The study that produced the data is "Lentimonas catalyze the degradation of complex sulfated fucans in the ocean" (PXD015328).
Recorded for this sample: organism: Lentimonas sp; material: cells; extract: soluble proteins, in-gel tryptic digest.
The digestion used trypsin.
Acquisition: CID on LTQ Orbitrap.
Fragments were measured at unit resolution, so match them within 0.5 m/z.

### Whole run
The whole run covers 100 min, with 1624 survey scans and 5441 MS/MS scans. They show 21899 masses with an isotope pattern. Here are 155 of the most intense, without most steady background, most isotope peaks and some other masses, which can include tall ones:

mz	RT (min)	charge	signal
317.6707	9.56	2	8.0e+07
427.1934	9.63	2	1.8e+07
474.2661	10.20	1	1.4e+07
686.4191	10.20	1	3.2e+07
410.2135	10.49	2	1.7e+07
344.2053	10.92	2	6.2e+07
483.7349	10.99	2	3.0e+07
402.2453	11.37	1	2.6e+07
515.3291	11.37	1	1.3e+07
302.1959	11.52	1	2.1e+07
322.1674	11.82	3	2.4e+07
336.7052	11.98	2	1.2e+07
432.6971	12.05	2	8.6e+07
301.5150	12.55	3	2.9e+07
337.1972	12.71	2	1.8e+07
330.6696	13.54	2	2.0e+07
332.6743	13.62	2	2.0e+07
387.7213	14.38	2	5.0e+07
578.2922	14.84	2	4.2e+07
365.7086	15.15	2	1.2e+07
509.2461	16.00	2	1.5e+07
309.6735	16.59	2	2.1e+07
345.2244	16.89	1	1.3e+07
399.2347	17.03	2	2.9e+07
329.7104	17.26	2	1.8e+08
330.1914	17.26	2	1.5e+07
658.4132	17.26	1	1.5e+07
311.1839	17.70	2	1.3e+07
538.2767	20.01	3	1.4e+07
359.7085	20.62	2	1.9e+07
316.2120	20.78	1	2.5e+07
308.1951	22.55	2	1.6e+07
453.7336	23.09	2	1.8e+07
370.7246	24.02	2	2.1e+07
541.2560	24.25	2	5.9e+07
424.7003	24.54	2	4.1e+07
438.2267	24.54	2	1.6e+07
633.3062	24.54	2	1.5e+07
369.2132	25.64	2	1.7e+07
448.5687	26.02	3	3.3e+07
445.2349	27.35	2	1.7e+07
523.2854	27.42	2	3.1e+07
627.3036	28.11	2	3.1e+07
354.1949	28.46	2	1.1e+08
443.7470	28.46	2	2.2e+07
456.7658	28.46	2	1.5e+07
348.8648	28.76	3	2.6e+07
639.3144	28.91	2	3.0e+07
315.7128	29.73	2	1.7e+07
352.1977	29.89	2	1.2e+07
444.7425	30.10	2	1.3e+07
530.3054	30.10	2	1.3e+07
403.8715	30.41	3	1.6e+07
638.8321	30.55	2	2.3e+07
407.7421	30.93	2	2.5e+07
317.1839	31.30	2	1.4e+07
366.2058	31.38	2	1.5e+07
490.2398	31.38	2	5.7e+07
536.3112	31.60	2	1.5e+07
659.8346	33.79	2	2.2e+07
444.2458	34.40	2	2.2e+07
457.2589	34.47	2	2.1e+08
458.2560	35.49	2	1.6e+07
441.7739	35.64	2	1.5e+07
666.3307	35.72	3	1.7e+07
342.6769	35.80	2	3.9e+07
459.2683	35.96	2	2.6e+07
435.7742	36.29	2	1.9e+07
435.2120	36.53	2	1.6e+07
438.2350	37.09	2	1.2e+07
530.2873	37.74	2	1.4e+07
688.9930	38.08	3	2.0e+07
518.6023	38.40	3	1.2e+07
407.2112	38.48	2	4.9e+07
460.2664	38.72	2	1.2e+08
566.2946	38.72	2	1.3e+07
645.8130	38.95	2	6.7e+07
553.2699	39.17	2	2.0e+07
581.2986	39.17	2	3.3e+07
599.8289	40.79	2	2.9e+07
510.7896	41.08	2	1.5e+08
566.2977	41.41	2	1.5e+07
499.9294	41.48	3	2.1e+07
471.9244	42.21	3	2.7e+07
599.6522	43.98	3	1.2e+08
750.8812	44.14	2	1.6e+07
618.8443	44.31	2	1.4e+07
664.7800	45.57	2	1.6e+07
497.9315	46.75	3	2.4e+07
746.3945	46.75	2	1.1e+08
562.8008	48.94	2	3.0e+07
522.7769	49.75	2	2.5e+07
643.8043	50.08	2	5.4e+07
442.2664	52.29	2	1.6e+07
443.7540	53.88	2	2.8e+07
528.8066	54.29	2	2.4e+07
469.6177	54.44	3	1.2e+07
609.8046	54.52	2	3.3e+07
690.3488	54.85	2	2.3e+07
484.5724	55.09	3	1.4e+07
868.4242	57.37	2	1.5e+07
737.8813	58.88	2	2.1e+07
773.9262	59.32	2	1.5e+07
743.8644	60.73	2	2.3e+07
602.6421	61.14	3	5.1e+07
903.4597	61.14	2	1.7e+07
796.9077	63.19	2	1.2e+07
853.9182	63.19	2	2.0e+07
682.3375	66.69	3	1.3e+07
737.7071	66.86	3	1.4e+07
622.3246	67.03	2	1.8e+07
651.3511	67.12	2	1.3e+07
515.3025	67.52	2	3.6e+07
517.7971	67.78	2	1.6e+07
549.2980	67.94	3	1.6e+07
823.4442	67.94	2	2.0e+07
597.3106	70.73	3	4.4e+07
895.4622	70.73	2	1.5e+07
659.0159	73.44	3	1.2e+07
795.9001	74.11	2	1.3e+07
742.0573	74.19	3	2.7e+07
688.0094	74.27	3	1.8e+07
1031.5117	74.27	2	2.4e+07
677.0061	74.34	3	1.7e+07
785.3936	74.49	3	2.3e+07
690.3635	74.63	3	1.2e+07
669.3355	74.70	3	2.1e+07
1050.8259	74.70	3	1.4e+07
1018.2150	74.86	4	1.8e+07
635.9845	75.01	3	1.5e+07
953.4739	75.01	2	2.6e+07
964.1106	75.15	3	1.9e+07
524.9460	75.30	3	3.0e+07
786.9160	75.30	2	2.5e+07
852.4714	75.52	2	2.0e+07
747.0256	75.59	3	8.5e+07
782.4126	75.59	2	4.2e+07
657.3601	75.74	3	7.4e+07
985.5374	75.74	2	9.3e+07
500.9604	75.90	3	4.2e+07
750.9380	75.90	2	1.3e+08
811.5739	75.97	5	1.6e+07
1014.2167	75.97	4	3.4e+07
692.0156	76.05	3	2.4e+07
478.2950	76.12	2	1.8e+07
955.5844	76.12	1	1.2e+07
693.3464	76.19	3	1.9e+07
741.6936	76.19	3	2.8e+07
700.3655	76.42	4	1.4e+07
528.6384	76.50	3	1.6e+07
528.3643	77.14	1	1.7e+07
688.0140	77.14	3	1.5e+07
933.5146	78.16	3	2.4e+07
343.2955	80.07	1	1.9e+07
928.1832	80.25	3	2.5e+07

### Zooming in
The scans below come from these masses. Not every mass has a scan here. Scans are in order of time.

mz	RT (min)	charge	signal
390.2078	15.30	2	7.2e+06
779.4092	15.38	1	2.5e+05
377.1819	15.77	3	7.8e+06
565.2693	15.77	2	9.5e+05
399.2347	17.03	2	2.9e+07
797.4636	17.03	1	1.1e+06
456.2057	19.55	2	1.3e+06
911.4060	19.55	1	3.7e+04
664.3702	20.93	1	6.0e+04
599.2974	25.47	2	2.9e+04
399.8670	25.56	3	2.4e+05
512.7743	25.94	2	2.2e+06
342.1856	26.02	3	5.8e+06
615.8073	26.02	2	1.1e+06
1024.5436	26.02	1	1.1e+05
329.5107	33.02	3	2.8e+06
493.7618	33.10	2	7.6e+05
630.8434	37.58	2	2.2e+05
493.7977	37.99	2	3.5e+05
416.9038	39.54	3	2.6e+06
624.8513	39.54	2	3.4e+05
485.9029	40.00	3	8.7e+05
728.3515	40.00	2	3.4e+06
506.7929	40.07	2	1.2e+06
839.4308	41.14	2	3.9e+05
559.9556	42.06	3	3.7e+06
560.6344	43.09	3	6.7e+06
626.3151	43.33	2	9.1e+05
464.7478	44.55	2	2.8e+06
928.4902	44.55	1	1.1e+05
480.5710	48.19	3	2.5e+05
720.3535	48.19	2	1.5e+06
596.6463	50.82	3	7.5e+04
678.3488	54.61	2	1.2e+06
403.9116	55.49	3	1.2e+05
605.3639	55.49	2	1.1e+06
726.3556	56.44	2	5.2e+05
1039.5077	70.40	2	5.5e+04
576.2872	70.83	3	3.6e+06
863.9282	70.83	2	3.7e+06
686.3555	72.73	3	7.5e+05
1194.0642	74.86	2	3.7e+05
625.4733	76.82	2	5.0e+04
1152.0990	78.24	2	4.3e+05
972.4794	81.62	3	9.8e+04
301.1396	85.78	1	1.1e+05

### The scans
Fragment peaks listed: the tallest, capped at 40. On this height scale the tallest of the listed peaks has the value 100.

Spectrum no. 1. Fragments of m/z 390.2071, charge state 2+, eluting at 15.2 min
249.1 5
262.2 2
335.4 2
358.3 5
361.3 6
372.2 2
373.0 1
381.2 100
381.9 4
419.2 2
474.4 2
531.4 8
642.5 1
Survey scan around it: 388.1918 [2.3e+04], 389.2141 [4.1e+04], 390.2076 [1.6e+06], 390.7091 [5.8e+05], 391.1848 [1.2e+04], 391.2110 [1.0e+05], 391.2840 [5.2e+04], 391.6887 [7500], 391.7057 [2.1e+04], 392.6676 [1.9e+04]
ID: M(+15.99)TGIVSR, 99%
Fragment annotation:
249.1 5 b2
262.2 2 y2
335.4 2 none
358.3 5 none
361.3 6 y3
372.2 2 none
373.0 1 none
381.2 100 p-H2O^2
381.9 4 none
419.2 2 b4
474.4 2 none
531.4 8 y5
642.5 1 none

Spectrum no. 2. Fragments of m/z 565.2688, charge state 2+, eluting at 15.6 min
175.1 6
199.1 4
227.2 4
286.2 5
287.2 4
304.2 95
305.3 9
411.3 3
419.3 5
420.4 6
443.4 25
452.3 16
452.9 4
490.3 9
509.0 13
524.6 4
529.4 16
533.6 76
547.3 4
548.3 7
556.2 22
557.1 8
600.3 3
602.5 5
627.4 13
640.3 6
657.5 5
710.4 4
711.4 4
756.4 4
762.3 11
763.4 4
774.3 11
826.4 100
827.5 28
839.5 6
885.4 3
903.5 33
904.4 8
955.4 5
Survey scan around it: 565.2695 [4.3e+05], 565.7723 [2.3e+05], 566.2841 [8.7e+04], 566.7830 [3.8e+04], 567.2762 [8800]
ID: IIEM(+15.99)HADER, 99%
Fragment annotation:
175.1 6 y1
199.1 4 none
227.2 4 b2
286.2 5 y2-H2O
287.2 4 none
304.2 95 y2
305.3 9 none
411.3 3 none
419.3 5 y3
420.4 6 none
443.4 25 y7-H2O^2
452.3 16 y7^2
452.9 4 none
490.3 9 y4
509.0 13 y8^2
524.6 4 none
529.4 16 none
533.6 76 none
547.3 4 none
548.3 7 none
556.2 22 p-H2O^2
557.1 8 none
600.3 3 none
602.5 5 none
627.4 13 y5
640.3 6 b5
657.5 5 none
710.4 4 none
711.4 4 b6
756.4 4 y6-H2O
762.3 11 none
763.4 4 none
774.3 11 y6
826.4 100 b7
827.5 28 b7 isotope
839.5 6 none
885.4 3 y7-H2O
903.5 33 y7
904.4 8 y7 isotope
955.4 5 b8

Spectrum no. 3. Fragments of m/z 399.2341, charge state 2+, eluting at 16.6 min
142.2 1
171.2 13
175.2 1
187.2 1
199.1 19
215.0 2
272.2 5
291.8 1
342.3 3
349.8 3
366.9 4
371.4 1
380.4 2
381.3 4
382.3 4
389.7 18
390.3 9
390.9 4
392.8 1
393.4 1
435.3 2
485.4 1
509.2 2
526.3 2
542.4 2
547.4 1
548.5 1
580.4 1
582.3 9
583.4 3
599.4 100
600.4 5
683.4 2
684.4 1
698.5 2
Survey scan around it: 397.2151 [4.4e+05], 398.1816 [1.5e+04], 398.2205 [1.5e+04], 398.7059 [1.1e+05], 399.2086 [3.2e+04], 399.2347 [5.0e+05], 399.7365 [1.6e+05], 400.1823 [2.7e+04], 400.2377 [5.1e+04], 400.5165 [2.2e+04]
ID: VVGGNVPR, 99%
Fragment annotation:
142.2 1 none
171.2 13 a2
175.2 1 y1
187.2 1 none
199.1 19 b2
215.0 2 none
272.2 5 y2
291.8 1 none
342.3 3 none
349.8 3 y7^2
366.9 4 none
371.4 1 none
380.4 2 none
381.3 4 none
382.3 4 none
389.7 18 none
390.3 9 p-H2O^2
390.9 4 none
392.8 1 none
393.4 1 none
435.3 2 none
485.4 1 none
509.2 2 none
526.3 2 b6
542.4 2 y5
547.4 1 none
548.5 1 none
580.4 1 none
582.3 9 y6-NH3
583.4 3 y6-NH3 isotope
599.4 100 y6
600.4 5 y6 isotope
683.4 2 none
684.4 1 none
698.5 2 none

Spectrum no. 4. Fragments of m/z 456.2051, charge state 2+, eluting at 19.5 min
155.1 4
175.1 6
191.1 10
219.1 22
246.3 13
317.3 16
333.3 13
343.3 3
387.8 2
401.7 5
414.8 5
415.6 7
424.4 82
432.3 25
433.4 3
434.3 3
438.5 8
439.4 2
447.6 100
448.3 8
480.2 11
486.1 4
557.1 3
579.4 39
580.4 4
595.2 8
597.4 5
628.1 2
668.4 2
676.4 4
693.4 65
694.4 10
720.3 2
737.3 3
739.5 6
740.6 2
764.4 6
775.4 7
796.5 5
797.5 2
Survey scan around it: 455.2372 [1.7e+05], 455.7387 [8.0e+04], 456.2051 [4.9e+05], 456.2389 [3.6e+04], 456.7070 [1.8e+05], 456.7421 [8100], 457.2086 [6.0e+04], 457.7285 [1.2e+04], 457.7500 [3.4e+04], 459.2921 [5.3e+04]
ID: M(+15.99)ANFDAAR, 99%
Fragment annotation:
155.1 4 none
175.1 6 y1
191.1 10 a2
219.1 22 b2
246.3 13 y2
317.3 16 y3
333.3 13 b3
343.3 3 none
387.8 2 none
401.7 5 none
414.8 5 none
415.6 7 none
424.4 82 none
432.3 25 y4
433.4 3 y4 isotope
434.3 3 none
438.5 8 none
439.4 2 none
447.6 100 p-H2O^2
448.3 8 none
480.2 11 b4
486.1 4 none
557.1 3 none
579.4 39 y5
580.4 4 y5 isotope
595.2 8 b5
597.4 5 none
628.1 2 none
668.4 2 none
676.4 4 y6-NH3
693.4 65 y6
694.4 10 y6 isotope
720.3 2 b7-NH3
737.3 3 b7
739.5 6 none
740.6 2 none
764.4 6 y7
775.4 7 none
796.5 5 none
797.5 2 none

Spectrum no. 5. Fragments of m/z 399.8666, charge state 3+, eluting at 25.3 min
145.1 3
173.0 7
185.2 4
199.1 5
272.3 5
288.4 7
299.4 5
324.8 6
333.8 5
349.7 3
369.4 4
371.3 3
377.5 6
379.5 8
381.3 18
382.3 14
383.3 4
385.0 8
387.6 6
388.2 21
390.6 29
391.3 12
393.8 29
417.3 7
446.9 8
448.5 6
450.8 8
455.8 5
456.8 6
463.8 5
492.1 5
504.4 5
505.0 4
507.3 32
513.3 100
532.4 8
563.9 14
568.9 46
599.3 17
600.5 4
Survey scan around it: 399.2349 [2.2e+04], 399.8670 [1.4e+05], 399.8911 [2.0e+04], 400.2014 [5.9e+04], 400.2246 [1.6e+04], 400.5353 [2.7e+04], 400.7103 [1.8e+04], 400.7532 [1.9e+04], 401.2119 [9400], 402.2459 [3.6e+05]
ID: ATLHNEDEIR, 99%
Fragment annotation:
145.1 3 none
173.0 7 none
185.2 4 none
199.1 5 none
272.3 5 none
288.4 7 y2
299.4 5 none
324.8 6 none
333.8 5 b6^2
349.7 3 none
369.4 4 none
371.3 3 none
377.5 6 none
379.5 8 none
381.3 18 none
382.3 14 none
383.3 4 none
385.0 8 none
387.6 6 none
388.2 21 y6^2
390.6 29 none
391.3 12 b7^2
393.8 29 none
417.3 7 y3
446.9 8 none
448.5 6 none
450.8 8 none
455.8 5 b8^2
456.8 6 y7^2
463.8 5 none
492.1 5 none
504.4 5 none
505.0 4 none
507.3 32 none
513.3 100 y8^2
532.4 8 y4
563.9 14 y9^2
568.9 46 none
599.3 17 none
600.5 4 none

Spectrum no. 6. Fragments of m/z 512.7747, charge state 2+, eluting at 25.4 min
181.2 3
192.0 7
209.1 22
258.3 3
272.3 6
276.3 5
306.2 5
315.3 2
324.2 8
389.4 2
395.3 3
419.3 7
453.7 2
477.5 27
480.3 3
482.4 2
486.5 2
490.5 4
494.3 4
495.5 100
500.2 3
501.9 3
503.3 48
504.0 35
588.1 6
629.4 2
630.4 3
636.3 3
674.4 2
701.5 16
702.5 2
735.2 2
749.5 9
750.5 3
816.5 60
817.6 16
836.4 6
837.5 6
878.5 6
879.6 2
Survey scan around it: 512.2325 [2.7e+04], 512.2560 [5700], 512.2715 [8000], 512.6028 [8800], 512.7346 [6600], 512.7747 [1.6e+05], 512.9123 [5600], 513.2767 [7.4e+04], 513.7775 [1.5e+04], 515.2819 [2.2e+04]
ID: AHDAQLIEK, 99%
Fragment annotation:
181.2 3 a2
192.0 7 none
209.1 22 b2
258.3 3 none
272.3 6 none
276.3 5 y2
306.2 5 b3-H2O
315.3 2 none
324.2 8 b3
389.4 2 y3
395.3 3 b4
419.3 7 none
453.7 2 none
477.5 27 y8^2
480.3 3 none
482.4 2 none
486.5 2 none
490.5 4 none
494.3 4 none
495.5 100 none
500.2 3 none
501.9 3 none
503.3 48 p-H2O^2
504.0 35 none
588.1 6 none
629.4 2 none
630.4 3 y5
636.3 3 b6
674.4 2 none
701.5 16 y6
702.5 2 y6 isotope
735.2 2 none
749.5 9 b7
750.5 3 b7 isotope
816.5 60 y7
817.6 16 y7 isotope
836.4 6 none
837.5 6 none
878.5 6 b8
879.6 2 b8 isotope

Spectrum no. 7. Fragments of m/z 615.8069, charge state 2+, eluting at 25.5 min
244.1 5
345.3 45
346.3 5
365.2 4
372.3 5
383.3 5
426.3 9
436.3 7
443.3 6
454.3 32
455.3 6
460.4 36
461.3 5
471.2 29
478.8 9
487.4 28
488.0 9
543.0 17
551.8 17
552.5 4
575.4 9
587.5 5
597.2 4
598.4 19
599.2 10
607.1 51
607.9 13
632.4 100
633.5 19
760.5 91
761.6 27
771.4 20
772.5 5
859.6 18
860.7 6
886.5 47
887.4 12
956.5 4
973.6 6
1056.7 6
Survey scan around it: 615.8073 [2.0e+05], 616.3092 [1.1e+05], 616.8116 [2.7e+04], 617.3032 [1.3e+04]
ID: GAENVKGDDVAR, 99%
Fragment annotation:
244.1 5 none
345.3 45 y3
346.3 5 none
365.2 4 none
372.3 5 b4
383.3 5 none
426.3 9 none
436.3 7 none
443.3 6 none
454.3 32 b5-NH3
455.3 6 b5-NH3 isotope
460.4 36 y4
461.3 5 y4 isotope
471.2 29 b5
478.8 9 none
487.4 28 y9^2
488.0 9 none
543.0 17 y10-H2O^2
551.8 17 y10^2
552.5 4 none
575.4 9 y5
587.5 5 y11^2
597.2 4 none
598.4 19 none
599.2 10 none
607.1 51 p-H2O^2
607.9 13 none
632.4 100 y6
633.5 19 y6 isotope
760.5 91 y7
761.6 27 y7 isotope
771.4 20 b8
772.5 5 b8 isotope
859.6 18 y8
860.7 6 y8 isotope
886.5 47 b9
887.4 12 b9 isotope
956.5 4 y9-NH3
973.6 6 y9
1056.7 6 b11

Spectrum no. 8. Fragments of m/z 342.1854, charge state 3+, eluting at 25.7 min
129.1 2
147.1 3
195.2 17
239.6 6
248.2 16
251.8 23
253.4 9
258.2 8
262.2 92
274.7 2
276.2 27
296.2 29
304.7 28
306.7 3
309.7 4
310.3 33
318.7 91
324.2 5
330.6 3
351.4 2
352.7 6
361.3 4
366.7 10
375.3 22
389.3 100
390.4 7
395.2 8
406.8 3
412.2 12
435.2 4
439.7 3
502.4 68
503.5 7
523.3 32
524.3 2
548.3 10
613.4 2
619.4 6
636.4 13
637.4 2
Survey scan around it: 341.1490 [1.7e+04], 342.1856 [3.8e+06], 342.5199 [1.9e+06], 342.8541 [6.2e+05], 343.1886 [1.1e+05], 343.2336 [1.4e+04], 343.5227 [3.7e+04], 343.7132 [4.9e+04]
The same neutral mass as scan 6, at another charge and at about the same time. Shared peaks include that scan's b3, b4, b6, y2 and y3.
ID: AHDAQLIEK, 99%
Fragment annotation:
129.1 2 y1-H2O
147.1 3 y1
195.2 17 y3^2
239.6 6 none
248.2 16 none
251.8 23 y4^2
253.4 9 b5-H2O^2
258.2 8 y2-H2O
262.2 92 b5^2
274.7 2 none
276.2 27 y2
296.2 29 a3
304.7 28 none
306.7 3 none
309.7 4 b6-H2O^2
310.3 33 none
318.7 91 b6^2
324.2 5 b3
330.6 3 none
351.4 2 none
352.7 6 none
361.3 4 none
366.7 10 none
375.3 22 b7^2
389.3 100 y3
390.4 7 y3 isotope
395.2 8 b4
406.8 3 none
412.2 12 none
435.2 4 none
439.7 3 b8^2
502.4 68 y4
503.5 7 y4 isotope
523.3 32 b5
524.3 2 b5 isotope
548.3 10 none
613.4 2 none
619.4 6 none
636.4 13 b6
637.4 2 b6 isotope

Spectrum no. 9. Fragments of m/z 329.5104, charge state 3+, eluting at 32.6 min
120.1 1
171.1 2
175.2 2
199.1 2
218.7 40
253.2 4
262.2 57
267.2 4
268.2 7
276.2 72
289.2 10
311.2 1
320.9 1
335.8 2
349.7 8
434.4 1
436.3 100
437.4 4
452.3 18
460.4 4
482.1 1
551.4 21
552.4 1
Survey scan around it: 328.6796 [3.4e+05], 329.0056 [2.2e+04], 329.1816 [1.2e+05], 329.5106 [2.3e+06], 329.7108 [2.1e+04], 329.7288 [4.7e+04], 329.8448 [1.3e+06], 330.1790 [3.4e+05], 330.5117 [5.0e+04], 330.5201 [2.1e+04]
ID: VHGSAVFNR, 90%
Fragment annotation:
120.1 1 none
171.1 2 none
175.2 2 none
199.1 2 none
218.7 40 y3^2
253.2 4 none
262.2 57 none
267.2 4 b6-H2O^2
268.2 7 y4^2
276.2 72 b6^2 or b3-H2O
289.2 10 y2
311.2 1 none
320.9 1 none
335.8 2 none
349.7 8 b7^2
434.4 1 none
436.3 100 y3
437.4 4 y3 isotope
452.3 18 b5
460.4 4 none
482.1 1 none
551.4 21 b6
552.4 1 b6 isotope

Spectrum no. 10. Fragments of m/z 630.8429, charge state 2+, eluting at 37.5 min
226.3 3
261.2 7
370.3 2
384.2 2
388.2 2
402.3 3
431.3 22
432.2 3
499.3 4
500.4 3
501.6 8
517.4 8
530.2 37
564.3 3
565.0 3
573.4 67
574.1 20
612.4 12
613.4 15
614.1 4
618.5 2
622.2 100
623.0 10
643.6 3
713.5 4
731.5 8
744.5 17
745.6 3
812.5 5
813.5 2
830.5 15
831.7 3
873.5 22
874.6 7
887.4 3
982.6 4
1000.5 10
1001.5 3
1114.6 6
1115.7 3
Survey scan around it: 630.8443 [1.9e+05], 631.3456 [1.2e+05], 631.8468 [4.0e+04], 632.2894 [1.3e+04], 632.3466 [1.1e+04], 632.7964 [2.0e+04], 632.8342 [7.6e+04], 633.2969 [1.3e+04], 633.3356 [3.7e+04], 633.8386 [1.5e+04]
ID: DSGKETIVGLNK, 99%
Fragment annotation:
226.3 3 none
261.2 7 y2
370.3 2 b4-H2O
384.2 2 none
388.2 2 b4
402.3 3 none
431.3 22 y4
432.2 3 y4 isotope
499.3 4 b5-H2O
500.4 3 none
501.6 8 y9^2
517.4 8 b5
530.2 37 y5 or y10^2
564.3 3 none
565.0 3 none
573.4 67 y11^2
574.1 20 none
612.4 12 none
613.4 15 none
614.1 4 none
618.5 2 none
622.2 100 p-H2O^2
623.0 10 none
643.6 3 y6
713.5 4 b7-H2O
731.5 8 b7
744.5 17 y7
745.6 3 y7 isotope
812.5 5 b8-H2O
813.5 2 none
830.5 15 b8
831.7 3 b8 isotope
873.5 22 y8
874.6 7 y8 isotope
887.4 3 b9
982.6 4 b10-H2O
1000.5 10 b10
1001.5 3 none
1114.6 6 b11
1115.7 3 b11 isotope

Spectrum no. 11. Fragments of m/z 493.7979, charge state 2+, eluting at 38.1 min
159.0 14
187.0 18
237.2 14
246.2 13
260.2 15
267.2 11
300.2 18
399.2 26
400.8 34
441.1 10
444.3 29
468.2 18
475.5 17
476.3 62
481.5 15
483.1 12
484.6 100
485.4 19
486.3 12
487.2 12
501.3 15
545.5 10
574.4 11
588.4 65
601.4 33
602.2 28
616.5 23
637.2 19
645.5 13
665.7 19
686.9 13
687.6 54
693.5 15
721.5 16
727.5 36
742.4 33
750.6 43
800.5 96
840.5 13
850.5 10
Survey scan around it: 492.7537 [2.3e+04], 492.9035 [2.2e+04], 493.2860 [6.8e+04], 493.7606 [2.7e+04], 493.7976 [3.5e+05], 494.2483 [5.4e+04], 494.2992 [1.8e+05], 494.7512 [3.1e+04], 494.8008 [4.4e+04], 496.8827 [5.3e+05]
ID: SVIVSGPSLK, 99%
Fragment annotation:
159.0 14 none
187.0 18 b2
237.2 14 none
246.2 13 none
260.2 15 y2
267.2 11 none
300.2 18 b3
399.2 26 b4
400.8 34 y8^2
441.1 10 none
444.3 29 y4
468.2 18 b5-H2O
475.5 17 none
476.3 62 none
481.5 15 none
483.1 12 none
484.6 100 p-H2O^2
485.4 19 none
486.3 12 none
487.2 12 none
501.3 15 y5
545.5 10 none
574.4 11 none
588.4 65 y6
601.4 33 none
602.2 28 none
616.5 23 none
637.2 19 none
645.5 13 none
665.7 19 none
686.9 13 none
687.6 54 y7
693.5 15 none
721.5 16 none
727.5 36 b8
742.4 33 none
750.6 43 none
800.5 96 y8
840.5 13 b9
850.5 10 none

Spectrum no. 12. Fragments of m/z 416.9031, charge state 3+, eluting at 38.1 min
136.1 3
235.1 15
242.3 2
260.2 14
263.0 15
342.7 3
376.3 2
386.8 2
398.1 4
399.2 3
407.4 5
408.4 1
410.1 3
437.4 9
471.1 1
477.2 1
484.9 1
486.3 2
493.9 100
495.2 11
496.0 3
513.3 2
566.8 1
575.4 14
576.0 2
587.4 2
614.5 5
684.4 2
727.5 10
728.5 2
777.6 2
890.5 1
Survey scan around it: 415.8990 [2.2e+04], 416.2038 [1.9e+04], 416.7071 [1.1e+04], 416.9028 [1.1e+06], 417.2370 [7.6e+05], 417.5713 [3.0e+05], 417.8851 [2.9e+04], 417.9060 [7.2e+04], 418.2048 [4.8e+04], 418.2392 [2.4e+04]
ID: VYITGSRPDLK, 98%
Fragment annotation:
136.1 3 imm. Y
235.1 15 a2
242.3 2 none
260.2 14 y2
263.0 15 b2
342.7 3 none
376.3 2 b3
386.8 2 y7^2
398.1 4 none
399.2 3 none
407.4 5 none
408.4 1 none
410.1 3 none
437.4 9 y8^2
471.1 1 none
477.2 1 none
484.9 1 none
486.3 2 none
493.9 100 y9^2
495.2 11 b9^2
496.0 3 none
513.3 2 none
566.8 1 none
575.4 14 y10^2
576.0 2 none
587.4 2 none
614.5 5 none
684.4 2 none
727.5 10 none
728.5 2 none
777.6 2 none
890.5 1 none

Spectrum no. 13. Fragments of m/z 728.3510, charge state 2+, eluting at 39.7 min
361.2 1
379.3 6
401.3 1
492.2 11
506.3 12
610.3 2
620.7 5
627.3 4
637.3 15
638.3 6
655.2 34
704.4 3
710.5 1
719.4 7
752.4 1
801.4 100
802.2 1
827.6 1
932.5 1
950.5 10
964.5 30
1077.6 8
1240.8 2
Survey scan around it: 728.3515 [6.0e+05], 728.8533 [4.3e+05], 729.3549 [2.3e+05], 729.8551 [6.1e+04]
ID: NTYIYPPTPSM(+15.99)R, 98%
Fragment annotation:
361.2 1 b3-H2O
379.3 6 b3
401.3 1 none
492.2 11 b4
506.3 12 y4
610.3 2 none
620.7 5 y10^2
627.3 4 a5
637.3 15 b5-H2O
638.3 6 none
655.2 34 b5
704.4 3 y6
710.5 1 none
719.4 7 p-H2O^2
752.4 1 b6
801.4 100 y7
802.2 1 none
827.6 1 none
932.5 1 b8-H2O
950.5 10 b8
964.5 30 y8
1077.6 8 y9
1240.8 2 none

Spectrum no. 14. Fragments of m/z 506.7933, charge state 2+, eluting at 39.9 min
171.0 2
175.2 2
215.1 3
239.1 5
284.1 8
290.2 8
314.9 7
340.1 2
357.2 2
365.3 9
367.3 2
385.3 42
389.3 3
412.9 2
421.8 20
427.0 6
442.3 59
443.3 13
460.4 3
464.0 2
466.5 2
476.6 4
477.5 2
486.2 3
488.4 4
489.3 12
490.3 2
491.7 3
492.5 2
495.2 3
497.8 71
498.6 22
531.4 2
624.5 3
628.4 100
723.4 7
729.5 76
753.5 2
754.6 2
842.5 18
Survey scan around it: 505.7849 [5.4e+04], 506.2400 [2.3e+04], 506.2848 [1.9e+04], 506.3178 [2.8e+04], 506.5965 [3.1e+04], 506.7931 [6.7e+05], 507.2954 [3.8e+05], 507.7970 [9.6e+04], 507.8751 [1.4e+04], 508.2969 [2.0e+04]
ID: GLITPAAVDR, 99%
Fragment annotation:
171.0 2 b2
175.2 2 y1
215.1 3 none
239.1 5 none
284.1 8 b3
290.2 8 y2
314.9 7 y6^2
340.1 2 none
357.2 2 a4
365.3 9 y7^2
367.3 2 b4-H2O
385.3 42 b4
389.3 3 y3
412.9 2 none
421.8 20 y8^2
427.0 6 none
442.3 59 y4-H2O
443.3 13 none
460.4 3 y4
464.0 2 none
466.5 2 none
476.6 4 none
477.5 2 none
486.2 3 none
488.4 4 none
489.3 12 none
490.3 2 none
491.7 3 none
492.5 2 none
495.2 3 none
497.8 71 p-H2O^2
498.6 22 none
531.4 2 y5
624.5 3 b7
628.4 100 y6
723.4 7 b8
729.5 76 y7
753.5 2 none
754.6 2 none
842.5 18 y8

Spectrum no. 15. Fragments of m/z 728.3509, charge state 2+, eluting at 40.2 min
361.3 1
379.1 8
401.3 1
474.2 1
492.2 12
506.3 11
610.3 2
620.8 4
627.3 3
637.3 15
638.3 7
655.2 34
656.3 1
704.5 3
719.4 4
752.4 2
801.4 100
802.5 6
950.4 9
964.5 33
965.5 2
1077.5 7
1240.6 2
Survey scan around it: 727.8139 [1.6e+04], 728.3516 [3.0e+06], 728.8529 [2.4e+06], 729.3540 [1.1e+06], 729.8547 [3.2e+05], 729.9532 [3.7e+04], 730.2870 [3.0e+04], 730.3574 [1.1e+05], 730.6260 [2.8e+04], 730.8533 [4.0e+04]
The same precursor as scan 13. Recurring here: that scan's b6, b8, y4, y6, y7, y8, y9 and y10^2.
ID: NTYIYPPTPSM(+15.99)R, 98%
Fragment annotation:
361.3 1 none
379.1 8 b3
401.3 1 none
474.2 1 none
492.2 12 b4
506.3 11 y4
610.3 2 none
620.8 4 y10^2
627.3 3 a5
637.3 15 b5-H2O
638.3 7 none
655.2 34 b5
656.3 1 b5 isotope
704.5 3 y6
719.4 4 p-H2O^2
752.4 2 b6
801.4 100 y7
802.5 6 y7 isotope
950.4 9 b8
964.5 33 y8
965.5 2 y8 isotope
1077.5 7 y9
1240.6 2 y10

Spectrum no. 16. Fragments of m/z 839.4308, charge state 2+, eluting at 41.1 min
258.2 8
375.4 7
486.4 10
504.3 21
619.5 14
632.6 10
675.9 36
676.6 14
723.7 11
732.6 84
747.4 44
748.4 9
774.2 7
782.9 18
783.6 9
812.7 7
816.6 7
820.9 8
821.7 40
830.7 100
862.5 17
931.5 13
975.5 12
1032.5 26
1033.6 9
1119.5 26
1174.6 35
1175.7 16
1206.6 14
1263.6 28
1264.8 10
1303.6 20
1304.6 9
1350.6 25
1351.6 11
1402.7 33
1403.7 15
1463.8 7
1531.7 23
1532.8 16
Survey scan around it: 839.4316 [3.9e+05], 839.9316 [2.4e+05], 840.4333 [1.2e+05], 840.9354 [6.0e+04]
ID: ITISGSSGLDKDEVEK, 99%
Fragment annotation:
258.2 8 y2-H2O
375.4 7 y3
486.4 10 none
504.3 21 y4
619.5 14 y5
632.6 10 y12^2
675.9 36 y13^2
676.6 14 none
723.7 11 none
732.6 84 y14^2
747.4 44 y6
748.4 9 y6 isotope
774.2 7 y15-H2O^2
782.9 18 y15^2
783.6 9 none
812.7 7 none
816.6 7 b9
820.9 8 none
821.7 40 none
830.7 100 p-H2O^2
862.5 17 y7
931.5 13 b10
975.5 12 y8
1032.5 26 y9
1033.6 9 y9 isotope
1119.5 26 y10
1174.6 35 b12
1175.7 16 b12 isotope
1206.6 14 y11
1263.6 28 y12
1264.8 10 y12 isotope
1303.6 20 b13
1304.6 9 b13 isotope
1350.6 25 y13
1351.6 11 y13 isotope
1402.7 33 b14
1403.7 15 b14 isotope
1463.8 7 y14
1531.7 23 b15
1532.8 16 b15 isotope

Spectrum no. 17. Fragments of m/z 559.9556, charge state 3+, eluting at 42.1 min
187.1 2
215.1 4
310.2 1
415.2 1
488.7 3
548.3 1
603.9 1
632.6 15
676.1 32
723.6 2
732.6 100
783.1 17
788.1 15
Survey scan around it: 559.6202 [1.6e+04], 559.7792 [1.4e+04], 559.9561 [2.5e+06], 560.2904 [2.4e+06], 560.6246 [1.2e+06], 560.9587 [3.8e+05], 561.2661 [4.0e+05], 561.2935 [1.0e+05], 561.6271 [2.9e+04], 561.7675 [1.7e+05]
Same neutral mass as scan 16, at another charge. Recurring here: that scan's y12^2, y13^2, y14^2 and y15^2.
ID: ITISGSSGLDKDEVEK, 90%
Fragment annotation:
187.1 2 none
215.1 4 b2
310.2 1 none
415.2 1 b4
488.7 3 none
548.3 1 none
603.9 1 none
632.6 15 y12^2
676.1 32 y13^2
723.6 2 none
732.6 100 y14^2
783.1 17 y15^2
788.1 15 none

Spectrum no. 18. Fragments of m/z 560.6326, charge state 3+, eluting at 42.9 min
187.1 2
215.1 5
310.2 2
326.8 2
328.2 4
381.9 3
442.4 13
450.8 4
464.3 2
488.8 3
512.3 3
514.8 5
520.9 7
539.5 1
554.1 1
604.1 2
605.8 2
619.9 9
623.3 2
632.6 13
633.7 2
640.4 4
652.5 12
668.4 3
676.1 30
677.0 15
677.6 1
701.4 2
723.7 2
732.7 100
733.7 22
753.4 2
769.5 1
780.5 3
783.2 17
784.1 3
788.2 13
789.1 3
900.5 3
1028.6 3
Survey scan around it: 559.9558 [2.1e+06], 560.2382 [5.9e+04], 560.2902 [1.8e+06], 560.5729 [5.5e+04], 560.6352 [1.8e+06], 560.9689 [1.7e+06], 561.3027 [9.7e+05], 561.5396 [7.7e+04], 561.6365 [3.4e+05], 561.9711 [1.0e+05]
ID: no reliable match

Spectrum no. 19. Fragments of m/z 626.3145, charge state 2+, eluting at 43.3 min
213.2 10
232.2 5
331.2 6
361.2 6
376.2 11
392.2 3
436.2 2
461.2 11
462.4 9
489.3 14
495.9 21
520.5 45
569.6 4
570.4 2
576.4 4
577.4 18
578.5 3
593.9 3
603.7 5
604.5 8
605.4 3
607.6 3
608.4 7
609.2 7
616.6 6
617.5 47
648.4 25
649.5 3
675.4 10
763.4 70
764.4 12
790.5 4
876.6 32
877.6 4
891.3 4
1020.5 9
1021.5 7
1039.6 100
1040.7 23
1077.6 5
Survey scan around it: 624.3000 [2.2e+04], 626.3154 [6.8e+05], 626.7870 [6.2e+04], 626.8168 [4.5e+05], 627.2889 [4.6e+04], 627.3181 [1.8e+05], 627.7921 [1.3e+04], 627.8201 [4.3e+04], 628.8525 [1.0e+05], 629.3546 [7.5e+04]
ID: IFEVDADTVSR, 99%
Fragment annotation:
213.2 10 none
232.2 5 none
331.2 6 none
361.2 6 y3
376.2 11 none
392.2 3 none
436.2 2 none
461.2 11 a4
462.4 9 none
489.3 14 b4
495.9 21 none
520.5 45 none
569.6 4 none
570.4 2 none
576.4 4 a5
577.4 18 y5
578.5 3 y5 isotope
593.9 3 none
603.7 5 none
604.5 8 b5
605.4 3 b5 isotope
607.6 3 none
608.4 7 none
609.2 7 none
616.6 6 none
617.5 47 p-H2O^2
648.4 25 y6
649.5 3 y6 isotope
675.4 10 b6
763.4 70 y7
764.4 12 y7 isotope
790.5 4 b7
876.6 32 none
877.6 4 none
891.3 4 b8
1020.5 9 none
1021.5 7 none
1039.6 100 none
1040.7 23 none
1077.6 5 b10

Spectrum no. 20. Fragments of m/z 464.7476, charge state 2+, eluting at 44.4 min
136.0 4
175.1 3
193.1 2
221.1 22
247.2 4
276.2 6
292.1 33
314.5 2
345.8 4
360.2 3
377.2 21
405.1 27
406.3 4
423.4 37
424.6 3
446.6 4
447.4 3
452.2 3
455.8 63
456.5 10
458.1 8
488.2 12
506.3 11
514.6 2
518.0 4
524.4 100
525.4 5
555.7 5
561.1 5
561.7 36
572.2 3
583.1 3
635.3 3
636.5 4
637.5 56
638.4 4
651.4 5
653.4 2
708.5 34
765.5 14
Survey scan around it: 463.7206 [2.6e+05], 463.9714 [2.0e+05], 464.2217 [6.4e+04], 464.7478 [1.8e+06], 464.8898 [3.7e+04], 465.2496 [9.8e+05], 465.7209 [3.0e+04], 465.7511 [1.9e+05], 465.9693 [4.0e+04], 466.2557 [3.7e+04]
ID: YGALTFTR, 99%
Fragment annotation:
136.0 4 none
175.1 3 y1
193.1 2 a2
221.1 22 b2
247.2 4 none
276.2 6 y2
292.1 33 b3
314.5 2 none
345.8 4 none
360.2 3 none
377.2 21 a4
405.1 27 b4
406.3 4 none
423.4 37 y3
424.6 3 y3 isotope
446.6 4 none
447.4 3 none
452.2 3 none
455.8 63 p-H2O^2
456.5 10 none
458.1 8 none
488.2 12 b5-H2O
506.3 11 b5
514.6 2 none
518.0 4 none
524.4 100 y4
525.4 5 y4 isotope
555.7 5 none
561.1 5 none
561.7 36 none
572.2 3 none
583.1 3 none
635.3 3 b6-H2O
636.5 4 none
637.5 56 y5
638.4 4 y5 isotope
651.4 5 none
653.4 2 b6
708.5 34 y6
765.5 14 y7

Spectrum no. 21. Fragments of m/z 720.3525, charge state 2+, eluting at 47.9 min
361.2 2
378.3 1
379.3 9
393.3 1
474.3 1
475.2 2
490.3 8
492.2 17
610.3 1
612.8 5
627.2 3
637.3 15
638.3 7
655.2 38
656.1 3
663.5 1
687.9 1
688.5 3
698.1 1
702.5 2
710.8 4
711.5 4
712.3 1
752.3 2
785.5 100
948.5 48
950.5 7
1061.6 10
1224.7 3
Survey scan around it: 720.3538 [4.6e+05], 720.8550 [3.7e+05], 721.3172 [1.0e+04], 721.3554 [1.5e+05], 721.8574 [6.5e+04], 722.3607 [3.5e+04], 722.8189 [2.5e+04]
Against scan 15, the neutral mass is about 16.00 Da lighter. Recurring here: scan 15's b3, b4, b5 and b8. Shifted by that mass: scan 15's y4 to 490.3, y6 to 688.5, y7 to 785.5, y8 to 948.5, y9 to 1061.6.
ID: NTYIYPPTPSMR, 99%
Fragment annotation:
361.2 2 b3-H2O
378.3 1 none
379.3 9 b3
393.3 1 y3
474.3 1 b4-H2O
475.2 2 none
490.3 8 y4
492.2 17 b4
610.3 1 none
612.8 5 y10^2
627.2 3 a5
637.3 15 b5-H2O
638.3 7 none
655.2 38 b5
656.1 3 b5 isotope
663.5 1 none
687.9 1 none
688.5 3 y6
698.1 1 none
702.5 2 none
710.8 4 none
711.5 4 p-H2O^2
712.3 1 none
752.3 2 none
785.5 100 y7
948.5 48 y8
950.5 7 b8
1061.6 10 y9
1224.7 3 y10

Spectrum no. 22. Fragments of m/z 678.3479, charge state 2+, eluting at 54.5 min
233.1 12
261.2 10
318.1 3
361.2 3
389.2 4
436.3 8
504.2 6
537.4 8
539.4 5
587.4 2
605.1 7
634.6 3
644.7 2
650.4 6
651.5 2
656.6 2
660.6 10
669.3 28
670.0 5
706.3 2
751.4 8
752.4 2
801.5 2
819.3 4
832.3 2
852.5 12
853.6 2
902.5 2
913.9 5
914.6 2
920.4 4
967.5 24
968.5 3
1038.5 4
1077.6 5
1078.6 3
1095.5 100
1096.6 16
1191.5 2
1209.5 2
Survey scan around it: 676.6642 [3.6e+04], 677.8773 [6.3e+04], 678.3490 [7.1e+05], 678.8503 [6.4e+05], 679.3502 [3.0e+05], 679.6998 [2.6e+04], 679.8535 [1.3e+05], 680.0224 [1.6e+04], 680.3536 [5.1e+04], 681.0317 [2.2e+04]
ID: FIGADTTLTSAMK, 99%
Fragment annotation:
233.1 12 a2
261.2 10 b2
318.1 3 b3
361.2 3 a4
389.2 4 b4
436.3 8 y4
504.2 6 b5
537.4 8 y5
539.4 5 y11-H2O^2
587.4 2 b6-H2O
605.1 7 none
634.6 3 none
644.7 2 none
650.4 6 y6
651.5 2 y6 isotope
656.6 2 none
660.6 10 none
669.3 28 p-H2O^2
670.0 5 none
706.3 2 b7
751.4 8 y7
752.4 2 y7 isotope
801.5 2 b8-H2O
819.3 4 b8
832.3 2 none
852.5 12 y8
853.6 2 y8 isotope
902.5 2 b9-H2O
913.9 5 none
914.6 2 none
920.4 4 b9
967.5 24 y9
968.5 3 y9 isotope
1038.5 4 y10
1077.6 5 y11-H2O
1078.6 3 none
1095.5 100 y11
1096.6 16 y11 isotope
1191.5 2 none
1209.5 2 b12

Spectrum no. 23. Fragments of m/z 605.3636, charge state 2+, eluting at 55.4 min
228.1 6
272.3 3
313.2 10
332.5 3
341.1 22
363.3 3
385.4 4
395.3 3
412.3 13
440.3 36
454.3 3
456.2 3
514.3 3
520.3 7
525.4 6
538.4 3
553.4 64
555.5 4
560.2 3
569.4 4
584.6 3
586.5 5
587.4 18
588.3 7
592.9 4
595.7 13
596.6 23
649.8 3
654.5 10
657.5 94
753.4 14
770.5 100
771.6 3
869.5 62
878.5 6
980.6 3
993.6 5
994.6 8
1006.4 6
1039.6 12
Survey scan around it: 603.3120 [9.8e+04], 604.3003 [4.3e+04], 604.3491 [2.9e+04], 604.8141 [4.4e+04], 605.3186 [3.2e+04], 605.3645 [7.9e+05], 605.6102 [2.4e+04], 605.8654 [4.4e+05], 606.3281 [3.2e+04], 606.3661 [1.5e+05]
ID: AVGLVLPEVQGK, 99%
Fragment annotation:
228.1 6 b3
272.3 3 none
313.2 10 a4
332.5 3 none
341.1 22 b4
363.3 3 none
385.4 4 none
395.3 3 none
412.3 13 a5
440.3 36 b5
454.3 3 none
456.2 3 none
514.3 3 none
520.3 7 y10^2
525.4 6 a6
538.4 3 none
553.4 64 b6
555.5 4 none
560.2 3 y5
569.4 4 none
584.6 3 none
586.5 5 none
587.4 18 none
588.3 7 none
592.9 4 none
595.7 13 none
596.6 23 p-H2O^2
649.8 3 none
654.5 10 none
657.5 94 y6
753.4 14 y7-NH3
770.5 100 y7
771.6 3 y7 isotope
869.5 62 y8
878.5 6 b9
980.6 3 none
993.6 5 none
994.6 8 none
1006.4 6 none
1039.6 12 y10

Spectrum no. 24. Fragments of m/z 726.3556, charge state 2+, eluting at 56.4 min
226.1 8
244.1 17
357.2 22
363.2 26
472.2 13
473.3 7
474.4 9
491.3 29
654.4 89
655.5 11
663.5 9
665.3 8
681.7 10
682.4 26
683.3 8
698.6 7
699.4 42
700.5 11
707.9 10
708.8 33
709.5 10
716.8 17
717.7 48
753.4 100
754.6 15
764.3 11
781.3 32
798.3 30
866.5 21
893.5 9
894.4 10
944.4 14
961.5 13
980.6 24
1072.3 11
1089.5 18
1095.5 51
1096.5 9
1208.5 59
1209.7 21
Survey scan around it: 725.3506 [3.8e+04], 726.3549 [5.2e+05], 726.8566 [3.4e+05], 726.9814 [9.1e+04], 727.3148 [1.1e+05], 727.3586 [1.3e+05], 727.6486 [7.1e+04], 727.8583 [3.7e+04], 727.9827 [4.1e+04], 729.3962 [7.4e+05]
ID: NELDNIVYQSEK, 99%
Fragment annotation:
226.1 8 b2-H2O
244.1 17 b2
357.2 22 b3
363.2 26 y3
472.2 13 b4
473.3 7 none
474.4 9 y4-NH3
491.3 29 y4
654.4 89 y5
655.5 11 y5 isotope
663.5 9 none
665.3 8 none
681.7 10 none
682.4 26 b6-NH3
683.3 8 b6-NH3 isotope
698.6 7 none
699.4 42 b6
700.5 11 b6 isotope
707.9 10 none
708.8 33 none
709.5 10 none
716.8 17 none
717.7 48 p-H2O^2
753.4 100 y6
754.6 15 y6 isotope
764.3 11 none
781.3 32 none
798.3 30 b7
866.5 21 y7
893.5 9 none
894.4 10 none
944.4 14 none
961.5 13 b8
980.6 24 y8
1072.3 11 none
1089.5 18 b9
1095.5 51 y9
1096.5 9 y9 isotope
1208.5 59 y10
1209.7 21 y10 isotope

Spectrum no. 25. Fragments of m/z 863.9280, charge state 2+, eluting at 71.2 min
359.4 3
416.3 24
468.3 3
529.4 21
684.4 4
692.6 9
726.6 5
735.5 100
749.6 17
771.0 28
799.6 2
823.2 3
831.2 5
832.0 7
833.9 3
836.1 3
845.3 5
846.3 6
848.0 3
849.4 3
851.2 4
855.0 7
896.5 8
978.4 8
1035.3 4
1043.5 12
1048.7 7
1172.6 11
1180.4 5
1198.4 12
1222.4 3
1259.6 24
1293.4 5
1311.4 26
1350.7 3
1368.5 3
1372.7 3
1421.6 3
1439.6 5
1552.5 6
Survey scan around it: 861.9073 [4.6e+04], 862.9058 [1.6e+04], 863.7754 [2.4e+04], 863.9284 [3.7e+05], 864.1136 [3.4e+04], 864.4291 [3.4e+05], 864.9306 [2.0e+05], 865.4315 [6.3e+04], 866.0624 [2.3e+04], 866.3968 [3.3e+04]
ID: ADAPLSEM(+15.99)FGYIGALR, 99%
Fragment annotation:
359.4 3 y3
416.3 24 y4
468.3 3 b5
529.4 21 y5
684.4 4 b7
692.6 9 y6
726.6 5 none
735.5 100 y13^2
749.6 17 y7
771.0 28 y14^2
799.6 2 none
823.2 3 none
831.2 5 b8
832.0 7 none
833.9 3 none
836.1 3 none
845.3 5 none
846.3 6 none
848.0 3 none
849.4 3 none
851.2 4 none
855.0 7 p-H2O^2
896.5 8 y8
978.4 8 b9
1035.3 4 b10
1043.5 12 y9
1048.7 7 none
1172.6 11 y10
1180.4 5 b11-H2O
1198.4 12 b11
1222.4 3 none
1259.6 24 y11
1293.4 5 b12-H2O
1311.4 26 b12
1350.7 3 b13-H2O
1368.5 3 b13
1372.7 3 y12
1421.6 3 b14-H2O
1439.6 5 b14
1552.5 6 b15

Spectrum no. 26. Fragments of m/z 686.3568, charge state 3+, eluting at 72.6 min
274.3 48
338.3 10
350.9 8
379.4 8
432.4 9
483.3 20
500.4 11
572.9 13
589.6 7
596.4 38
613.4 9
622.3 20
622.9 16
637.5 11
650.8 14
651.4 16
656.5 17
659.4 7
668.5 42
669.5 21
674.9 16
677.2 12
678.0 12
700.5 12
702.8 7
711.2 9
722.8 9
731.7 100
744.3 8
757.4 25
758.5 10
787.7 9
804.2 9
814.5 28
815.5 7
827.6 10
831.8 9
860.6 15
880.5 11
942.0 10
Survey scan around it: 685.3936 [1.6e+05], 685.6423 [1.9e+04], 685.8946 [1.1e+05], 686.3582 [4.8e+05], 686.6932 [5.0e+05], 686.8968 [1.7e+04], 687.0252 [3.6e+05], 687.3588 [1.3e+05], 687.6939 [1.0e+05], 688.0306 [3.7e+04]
ID: M(+15.99)VDGVLLLTDAVGGPQAQTR, 60%
Fragment annotation:
274.3 48 none
338.3 10 none
350.9 8 y6^2
379.4 8 y7^2
432.4 9 none
483.3 20 none
500.4 11 b5-H2O
572.9 13 b11^2
589.6 7 none
596.4 38 none
613.4 9 b6-H2O or b12-H2O^2
622.3 20 b12^2
622.9 16 none
637.5 11 none
650.8 14 b13^2
651.4 16 none
656.5 17 none
659.4 7 none
668.5 42 none
669.5 21 none
674.9 16 none
677.2 12 none
678.0 12 none
700.5 12 y6
702.8 7 none
711.2 9 none
722.8 9 none
731.7 100 none
744.3 8 b7
757.4 25 y7
758.5 10 y7 isotope
787.7 9 none
804.2 9 none
814.5 28 y8
815.5 7 y8 isotope
827.6 10 b17^2
831.8 9 none
860.6 15 none
880.5 11 none
942.0 10 b19^2

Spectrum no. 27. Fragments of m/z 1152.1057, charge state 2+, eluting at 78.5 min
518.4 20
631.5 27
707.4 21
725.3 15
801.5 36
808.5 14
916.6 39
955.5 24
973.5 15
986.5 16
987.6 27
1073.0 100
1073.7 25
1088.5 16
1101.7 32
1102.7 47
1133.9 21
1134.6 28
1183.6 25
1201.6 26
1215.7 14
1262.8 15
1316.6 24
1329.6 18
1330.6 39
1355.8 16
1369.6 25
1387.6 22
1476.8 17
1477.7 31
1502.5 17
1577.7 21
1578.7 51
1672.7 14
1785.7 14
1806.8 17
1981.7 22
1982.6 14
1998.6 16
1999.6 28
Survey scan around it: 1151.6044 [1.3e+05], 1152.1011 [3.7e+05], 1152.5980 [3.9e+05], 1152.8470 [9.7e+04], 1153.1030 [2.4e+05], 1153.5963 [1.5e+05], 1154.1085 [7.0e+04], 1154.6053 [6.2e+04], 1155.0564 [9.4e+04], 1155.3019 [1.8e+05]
ID: GTPQIEVTFDIDAN(+0.98)GILNVSAK, 90%
Fragment annotation:
518.4 20 y5
631.5 27 y6
707.4 21 b7-H2O
725.3 15 b7
801.5 36 y8
808.5 14 b8-H2O
916.6 39 y9
955.5 24 b9-H2O
973.5 15 b9
986.5 16 none
987.6 27 y10
1073.0 100 y20^2
1073.7 25 none
1088.5 16 b10
1101.7 32 none
1102.7 47 y11
1133.9 21 none
1134.6 28 none
1183.6 25 b11-H2O
1201.6 26 b11
1215.7 14 y12
1262.8 15 none
1316.6 24 b12
1329.6 18 none
1330.6 39 y13
1355.8 16 none
1369.6 25 b13-H2O
1387.6 22 b13
1476.8 17 none
1477.7 31 y14
1502.5 17 b14
1577.7 21 none
1578.7 51 y15
1672.7 14 b16
1785.7 14 b17
1806.8 17 y17
1981.7 22 none
1982.6 14 none
1998.6 16 none
1999.6 28 none

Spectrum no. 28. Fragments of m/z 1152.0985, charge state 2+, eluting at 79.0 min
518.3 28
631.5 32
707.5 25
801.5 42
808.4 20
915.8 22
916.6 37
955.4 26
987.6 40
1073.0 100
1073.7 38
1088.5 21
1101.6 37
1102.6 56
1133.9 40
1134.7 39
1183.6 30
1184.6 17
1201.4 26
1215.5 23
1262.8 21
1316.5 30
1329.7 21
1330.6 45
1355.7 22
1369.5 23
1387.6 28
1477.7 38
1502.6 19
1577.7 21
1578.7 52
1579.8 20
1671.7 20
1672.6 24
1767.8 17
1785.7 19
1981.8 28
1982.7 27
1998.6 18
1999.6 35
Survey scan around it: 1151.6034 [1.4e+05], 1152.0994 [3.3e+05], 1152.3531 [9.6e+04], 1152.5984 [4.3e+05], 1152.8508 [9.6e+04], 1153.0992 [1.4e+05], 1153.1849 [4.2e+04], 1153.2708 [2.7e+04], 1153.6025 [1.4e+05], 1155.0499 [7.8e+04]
The same precursor as scan 27. Recurring here: that scan's y9, y10, y11, y12, y13, y14, y15 and y20^2.
ID: GTPQIEVTFDIDAN(+0.98)GILNVSAK, 90%
Fragment annotation:
518.3 28 y5
631.5 32 y6
707.5 25 b7-H2O
801.5 42 y8
808.4 20 b8-H2O
915.8 22 none
916.6 37 y9
955.4 26 b9-H2O
987.6 40 y10
1073.0 100 y20^2
1073.7 38 none
1088.5 21 b10
1101.6 37 none
1102.6 56 y11
1133.9 40 none
1134.7 39 none
1183.6 30 b11-H2O
1184.6 17 none
1201.4 26 b11
1215.5 23 y12
1262.8 21 none
1316.5 30 b12
1329.7 21 none
1330.6 45 y13
1355.7 22 none
1369.5 23 b13-H2O
1387.6 28 b13
1477.7 38 y14
1502.6 19 b14
1577.7 21 none
1578.7 52 y15
1579.8 20 y15 isotope
1671.7 20 none
1672.6 24 b16
1767.8 17 b17-H2O
1785.7 19 b17
1981.8 28 b19-NH3
1982.7 27 b19-NH3 isotope
1998.6 18 none
1999.6 35 none

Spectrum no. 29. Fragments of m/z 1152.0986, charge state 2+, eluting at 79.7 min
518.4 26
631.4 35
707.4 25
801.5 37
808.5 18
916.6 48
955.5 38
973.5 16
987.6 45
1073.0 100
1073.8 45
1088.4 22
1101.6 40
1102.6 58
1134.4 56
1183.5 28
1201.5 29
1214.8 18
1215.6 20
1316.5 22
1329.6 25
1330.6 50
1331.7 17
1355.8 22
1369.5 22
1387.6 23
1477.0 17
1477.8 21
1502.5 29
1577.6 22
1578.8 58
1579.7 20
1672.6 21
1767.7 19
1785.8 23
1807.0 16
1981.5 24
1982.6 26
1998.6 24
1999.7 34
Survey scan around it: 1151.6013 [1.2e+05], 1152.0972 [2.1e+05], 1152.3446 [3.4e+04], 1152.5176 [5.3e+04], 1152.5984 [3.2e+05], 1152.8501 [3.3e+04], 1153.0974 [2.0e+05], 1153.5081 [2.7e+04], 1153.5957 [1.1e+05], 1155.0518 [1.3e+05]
The same precursor as scan 28. The peaks in common include that scan's y9, y10, y11, y12, y13, y14, y15 and y20^2.
ID: GTPQIEVTFDIDAN(+0.98)GILNVSAK, 90%
Fragment annotation:
518.4 26 y5
631.4 35 y6
707.4 25 b7-H2O
801.5 37 y8
808.5 18 b8-H2O
916.6 48 y9
955.5 38 b9-H2O
973.5 16 b9
987.6 45 y10
1073.0 100 y20^2
1073.8 45 none
1088.4 22 b10
1101.6 40 none
1102.6 58 y11
1134.4 56 none
1183.5 28 b11-H2O
1201.5 29 b11
1214.8 18 none
1215.6 20 y12
1316.5 22 b12
1329.6 25 none
1330.6 50 y13
1331.7 17 y13 isotope
1355.8 22 none
1369.5 22 b13-H2O
1387.6 23 b13
1477.0 17 none
1477.8 21 y14
1502.5 29 b14
1577.6 22 none
1578.8 58 y15
1579.7 20 y15 isotope
1672.6 21 b16
1767.7 19 b17-H2O
1785.8 23 b17
1807.0 16 y17
1981.5 24 none
1982.6 26 none
1998.6 24 none
1999.7 34 none

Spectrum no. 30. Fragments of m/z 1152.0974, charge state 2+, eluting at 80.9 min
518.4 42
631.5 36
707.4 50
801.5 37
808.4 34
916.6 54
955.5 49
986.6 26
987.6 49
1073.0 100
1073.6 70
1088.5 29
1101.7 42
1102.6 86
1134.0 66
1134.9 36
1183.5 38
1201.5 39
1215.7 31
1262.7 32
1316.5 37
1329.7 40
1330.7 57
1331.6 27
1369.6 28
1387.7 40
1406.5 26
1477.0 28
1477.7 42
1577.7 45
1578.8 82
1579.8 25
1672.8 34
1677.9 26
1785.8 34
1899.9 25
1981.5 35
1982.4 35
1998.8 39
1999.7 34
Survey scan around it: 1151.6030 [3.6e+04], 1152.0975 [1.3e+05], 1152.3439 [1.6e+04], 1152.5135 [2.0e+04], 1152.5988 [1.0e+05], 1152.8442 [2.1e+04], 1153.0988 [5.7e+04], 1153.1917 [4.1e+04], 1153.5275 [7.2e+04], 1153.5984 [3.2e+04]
Same precursor as scan 28, but 2 min later. The peaks in common include that scan's y9, y10, y11, y12, y13, y14, y15 and y20^2.
ID: GTPQIEVTFDIDAN(+0.98)GILNVSAK, 98%
Fragment annotation:
518.4 42 y5
631.5 36 y6
707.4 50 b7-H2O
801.5 37 y8
808.4 34 b8-H2O
916.6 54 y9
955.5 49 b9-H2O
986.6 26 none
987.6 49 y10
1073.0 100 y20^2
1073.6 70 none
1088.5 29 b10
1101.7 42 none
1102.6 86 y11
1134.0 66 none
1134.9 36 none
1183.5 38 b11-H2O
1201.5 39 b11
1215.7 31 y12
1262.7 32 none
1316.5 37 b12
1329.7 40 none
1330.7 57 y13
1331.6 27 y13 isotope
1369.6 28 b13-H2O
1387.7 40 b13
1406.5 26 none
1477.0 28 none
1477.7 42 y14
1577.7 45 none
1578.8 82 y15
1579.8 25 y15 isotope
1672.8 34 b16
1677.9 26 y16
1785.8 34 b17
1899.9 25 b18
1981.5 35 none
1982.4 35 none
1998.8 39 b19
1999.7 34 b19 isotope

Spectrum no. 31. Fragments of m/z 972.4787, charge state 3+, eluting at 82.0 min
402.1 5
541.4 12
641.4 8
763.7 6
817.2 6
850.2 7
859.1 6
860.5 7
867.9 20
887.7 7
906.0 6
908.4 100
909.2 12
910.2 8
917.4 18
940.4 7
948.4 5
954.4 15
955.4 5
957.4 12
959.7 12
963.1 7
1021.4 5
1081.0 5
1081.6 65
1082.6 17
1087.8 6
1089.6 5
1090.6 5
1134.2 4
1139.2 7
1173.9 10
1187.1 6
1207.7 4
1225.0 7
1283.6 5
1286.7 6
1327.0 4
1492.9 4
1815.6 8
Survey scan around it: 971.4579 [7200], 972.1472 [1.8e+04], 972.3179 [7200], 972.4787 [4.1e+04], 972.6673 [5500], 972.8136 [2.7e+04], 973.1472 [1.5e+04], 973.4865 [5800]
ID: ADAEAYLGETVTEAVITVPAYFNDAQR at M+1, 60%
Fragment annotation:
402.1 5 none
541.4 12 y9^2
641.4 8 y11^2
763.7 6 none
817.2 6 none
850.2 7 none
859.1 6 b17-H2O^2
860.5 7 none
867.9 20 b17^2
887.7 7 none
906.0 6 none
908.4 100 b18-H2O^2
909.2 12 none
910.2 8 none
917.4 18 b18^2
940.4 7 none
948.4 5 none
954.4 15 none
955.4 5 none
957.4 12 b19-H2O^2 or b19-NH3^2
959.7 12 none
963.1 7 none
1021.4 5 b10
1081.0 5 none
1081.6 65 y9
1082.6 17 y9 isotope
1087.8 6 none
1089.6 5 none
1090.6 5 none
1134.2 4 none
1139.2 7 none
1173.9 10 none
1187.1 6 none
1207.7 4 none
1225.0 7 none
1283.6 5 none
1286.7 6 none
1327.0 4 none
1492.9 4 none
1815.6 8 none

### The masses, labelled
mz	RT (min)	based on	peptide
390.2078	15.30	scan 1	M(+15.99)TGIVSR
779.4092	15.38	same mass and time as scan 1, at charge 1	M(+15.99)TGIVSR
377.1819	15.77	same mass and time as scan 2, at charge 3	IIEM(+15.99)HADER
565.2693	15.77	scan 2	IIEM(+15.99)HADER
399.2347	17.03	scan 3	VVGGNVPR
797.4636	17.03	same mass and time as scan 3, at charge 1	VVGGNVPR
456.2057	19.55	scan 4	M(+15.99)ANFDAAR
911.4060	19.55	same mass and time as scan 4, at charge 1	M(+15.99)ANFDAAR
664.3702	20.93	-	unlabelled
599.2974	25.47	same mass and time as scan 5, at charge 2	ATLHNEDEIR
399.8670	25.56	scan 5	ATLHNEDEIR
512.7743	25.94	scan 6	AHDAQLIEK
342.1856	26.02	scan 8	AHDAQLIEK
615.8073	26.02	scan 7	GAENVKGDDVAR
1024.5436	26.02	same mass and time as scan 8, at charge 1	AHDAQLIEK
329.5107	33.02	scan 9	VHGSAVFNR
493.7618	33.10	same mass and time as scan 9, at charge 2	VHGSAVFNR
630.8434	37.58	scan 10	DSGKETIVGLNK
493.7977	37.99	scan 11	SVIVSGPSLK
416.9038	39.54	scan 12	VYITGSRPDLK
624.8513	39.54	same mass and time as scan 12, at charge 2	VYITGSRPDLK
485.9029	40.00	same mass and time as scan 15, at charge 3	NTYIYPPTPSM(+15.99)R
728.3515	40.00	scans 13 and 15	NTYIYPPTPSM(+15.99)R
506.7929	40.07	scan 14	GLITPAAVDR
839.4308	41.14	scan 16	ITISGSSGLDKDEVEK
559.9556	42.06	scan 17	ITISGSSGLDKDEVEK
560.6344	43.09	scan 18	unlabelled
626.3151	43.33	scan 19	IFEVDADTVSR
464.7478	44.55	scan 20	YGALTFTR
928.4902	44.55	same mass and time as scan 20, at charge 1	YGALTFTR
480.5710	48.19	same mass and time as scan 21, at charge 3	NTYIYPPTPSMR
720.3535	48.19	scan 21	NTYIYPPTPSMR
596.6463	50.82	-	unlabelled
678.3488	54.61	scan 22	FIGADTTLTSAMK
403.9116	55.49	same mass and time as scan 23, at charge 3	AVGLVLPEVQGK
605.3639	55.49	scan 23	AVGLVLPEVQGK
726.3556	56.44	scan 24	NELDNIVYQSEK
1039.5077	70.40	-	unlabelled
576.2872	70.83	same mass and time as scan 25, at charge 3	ADAPLSEM(+15.99)FGYIGALR
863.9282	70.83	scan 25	ADAPLSEM(+15.99)FGYIGALR
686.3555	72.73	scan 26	M(+15.99)VDGVLLLTDAVGGPQAQTR (uncertain)
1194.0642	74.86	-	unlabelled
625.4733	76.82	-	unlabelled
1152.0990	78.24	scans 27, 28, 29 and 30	GTPQIEVTFDIDAN(+0.98)GILNVSAK
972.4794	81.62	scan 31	ADAEAYLGETVTEAVITVPAYFNDAQR at M+1 (uncertain)
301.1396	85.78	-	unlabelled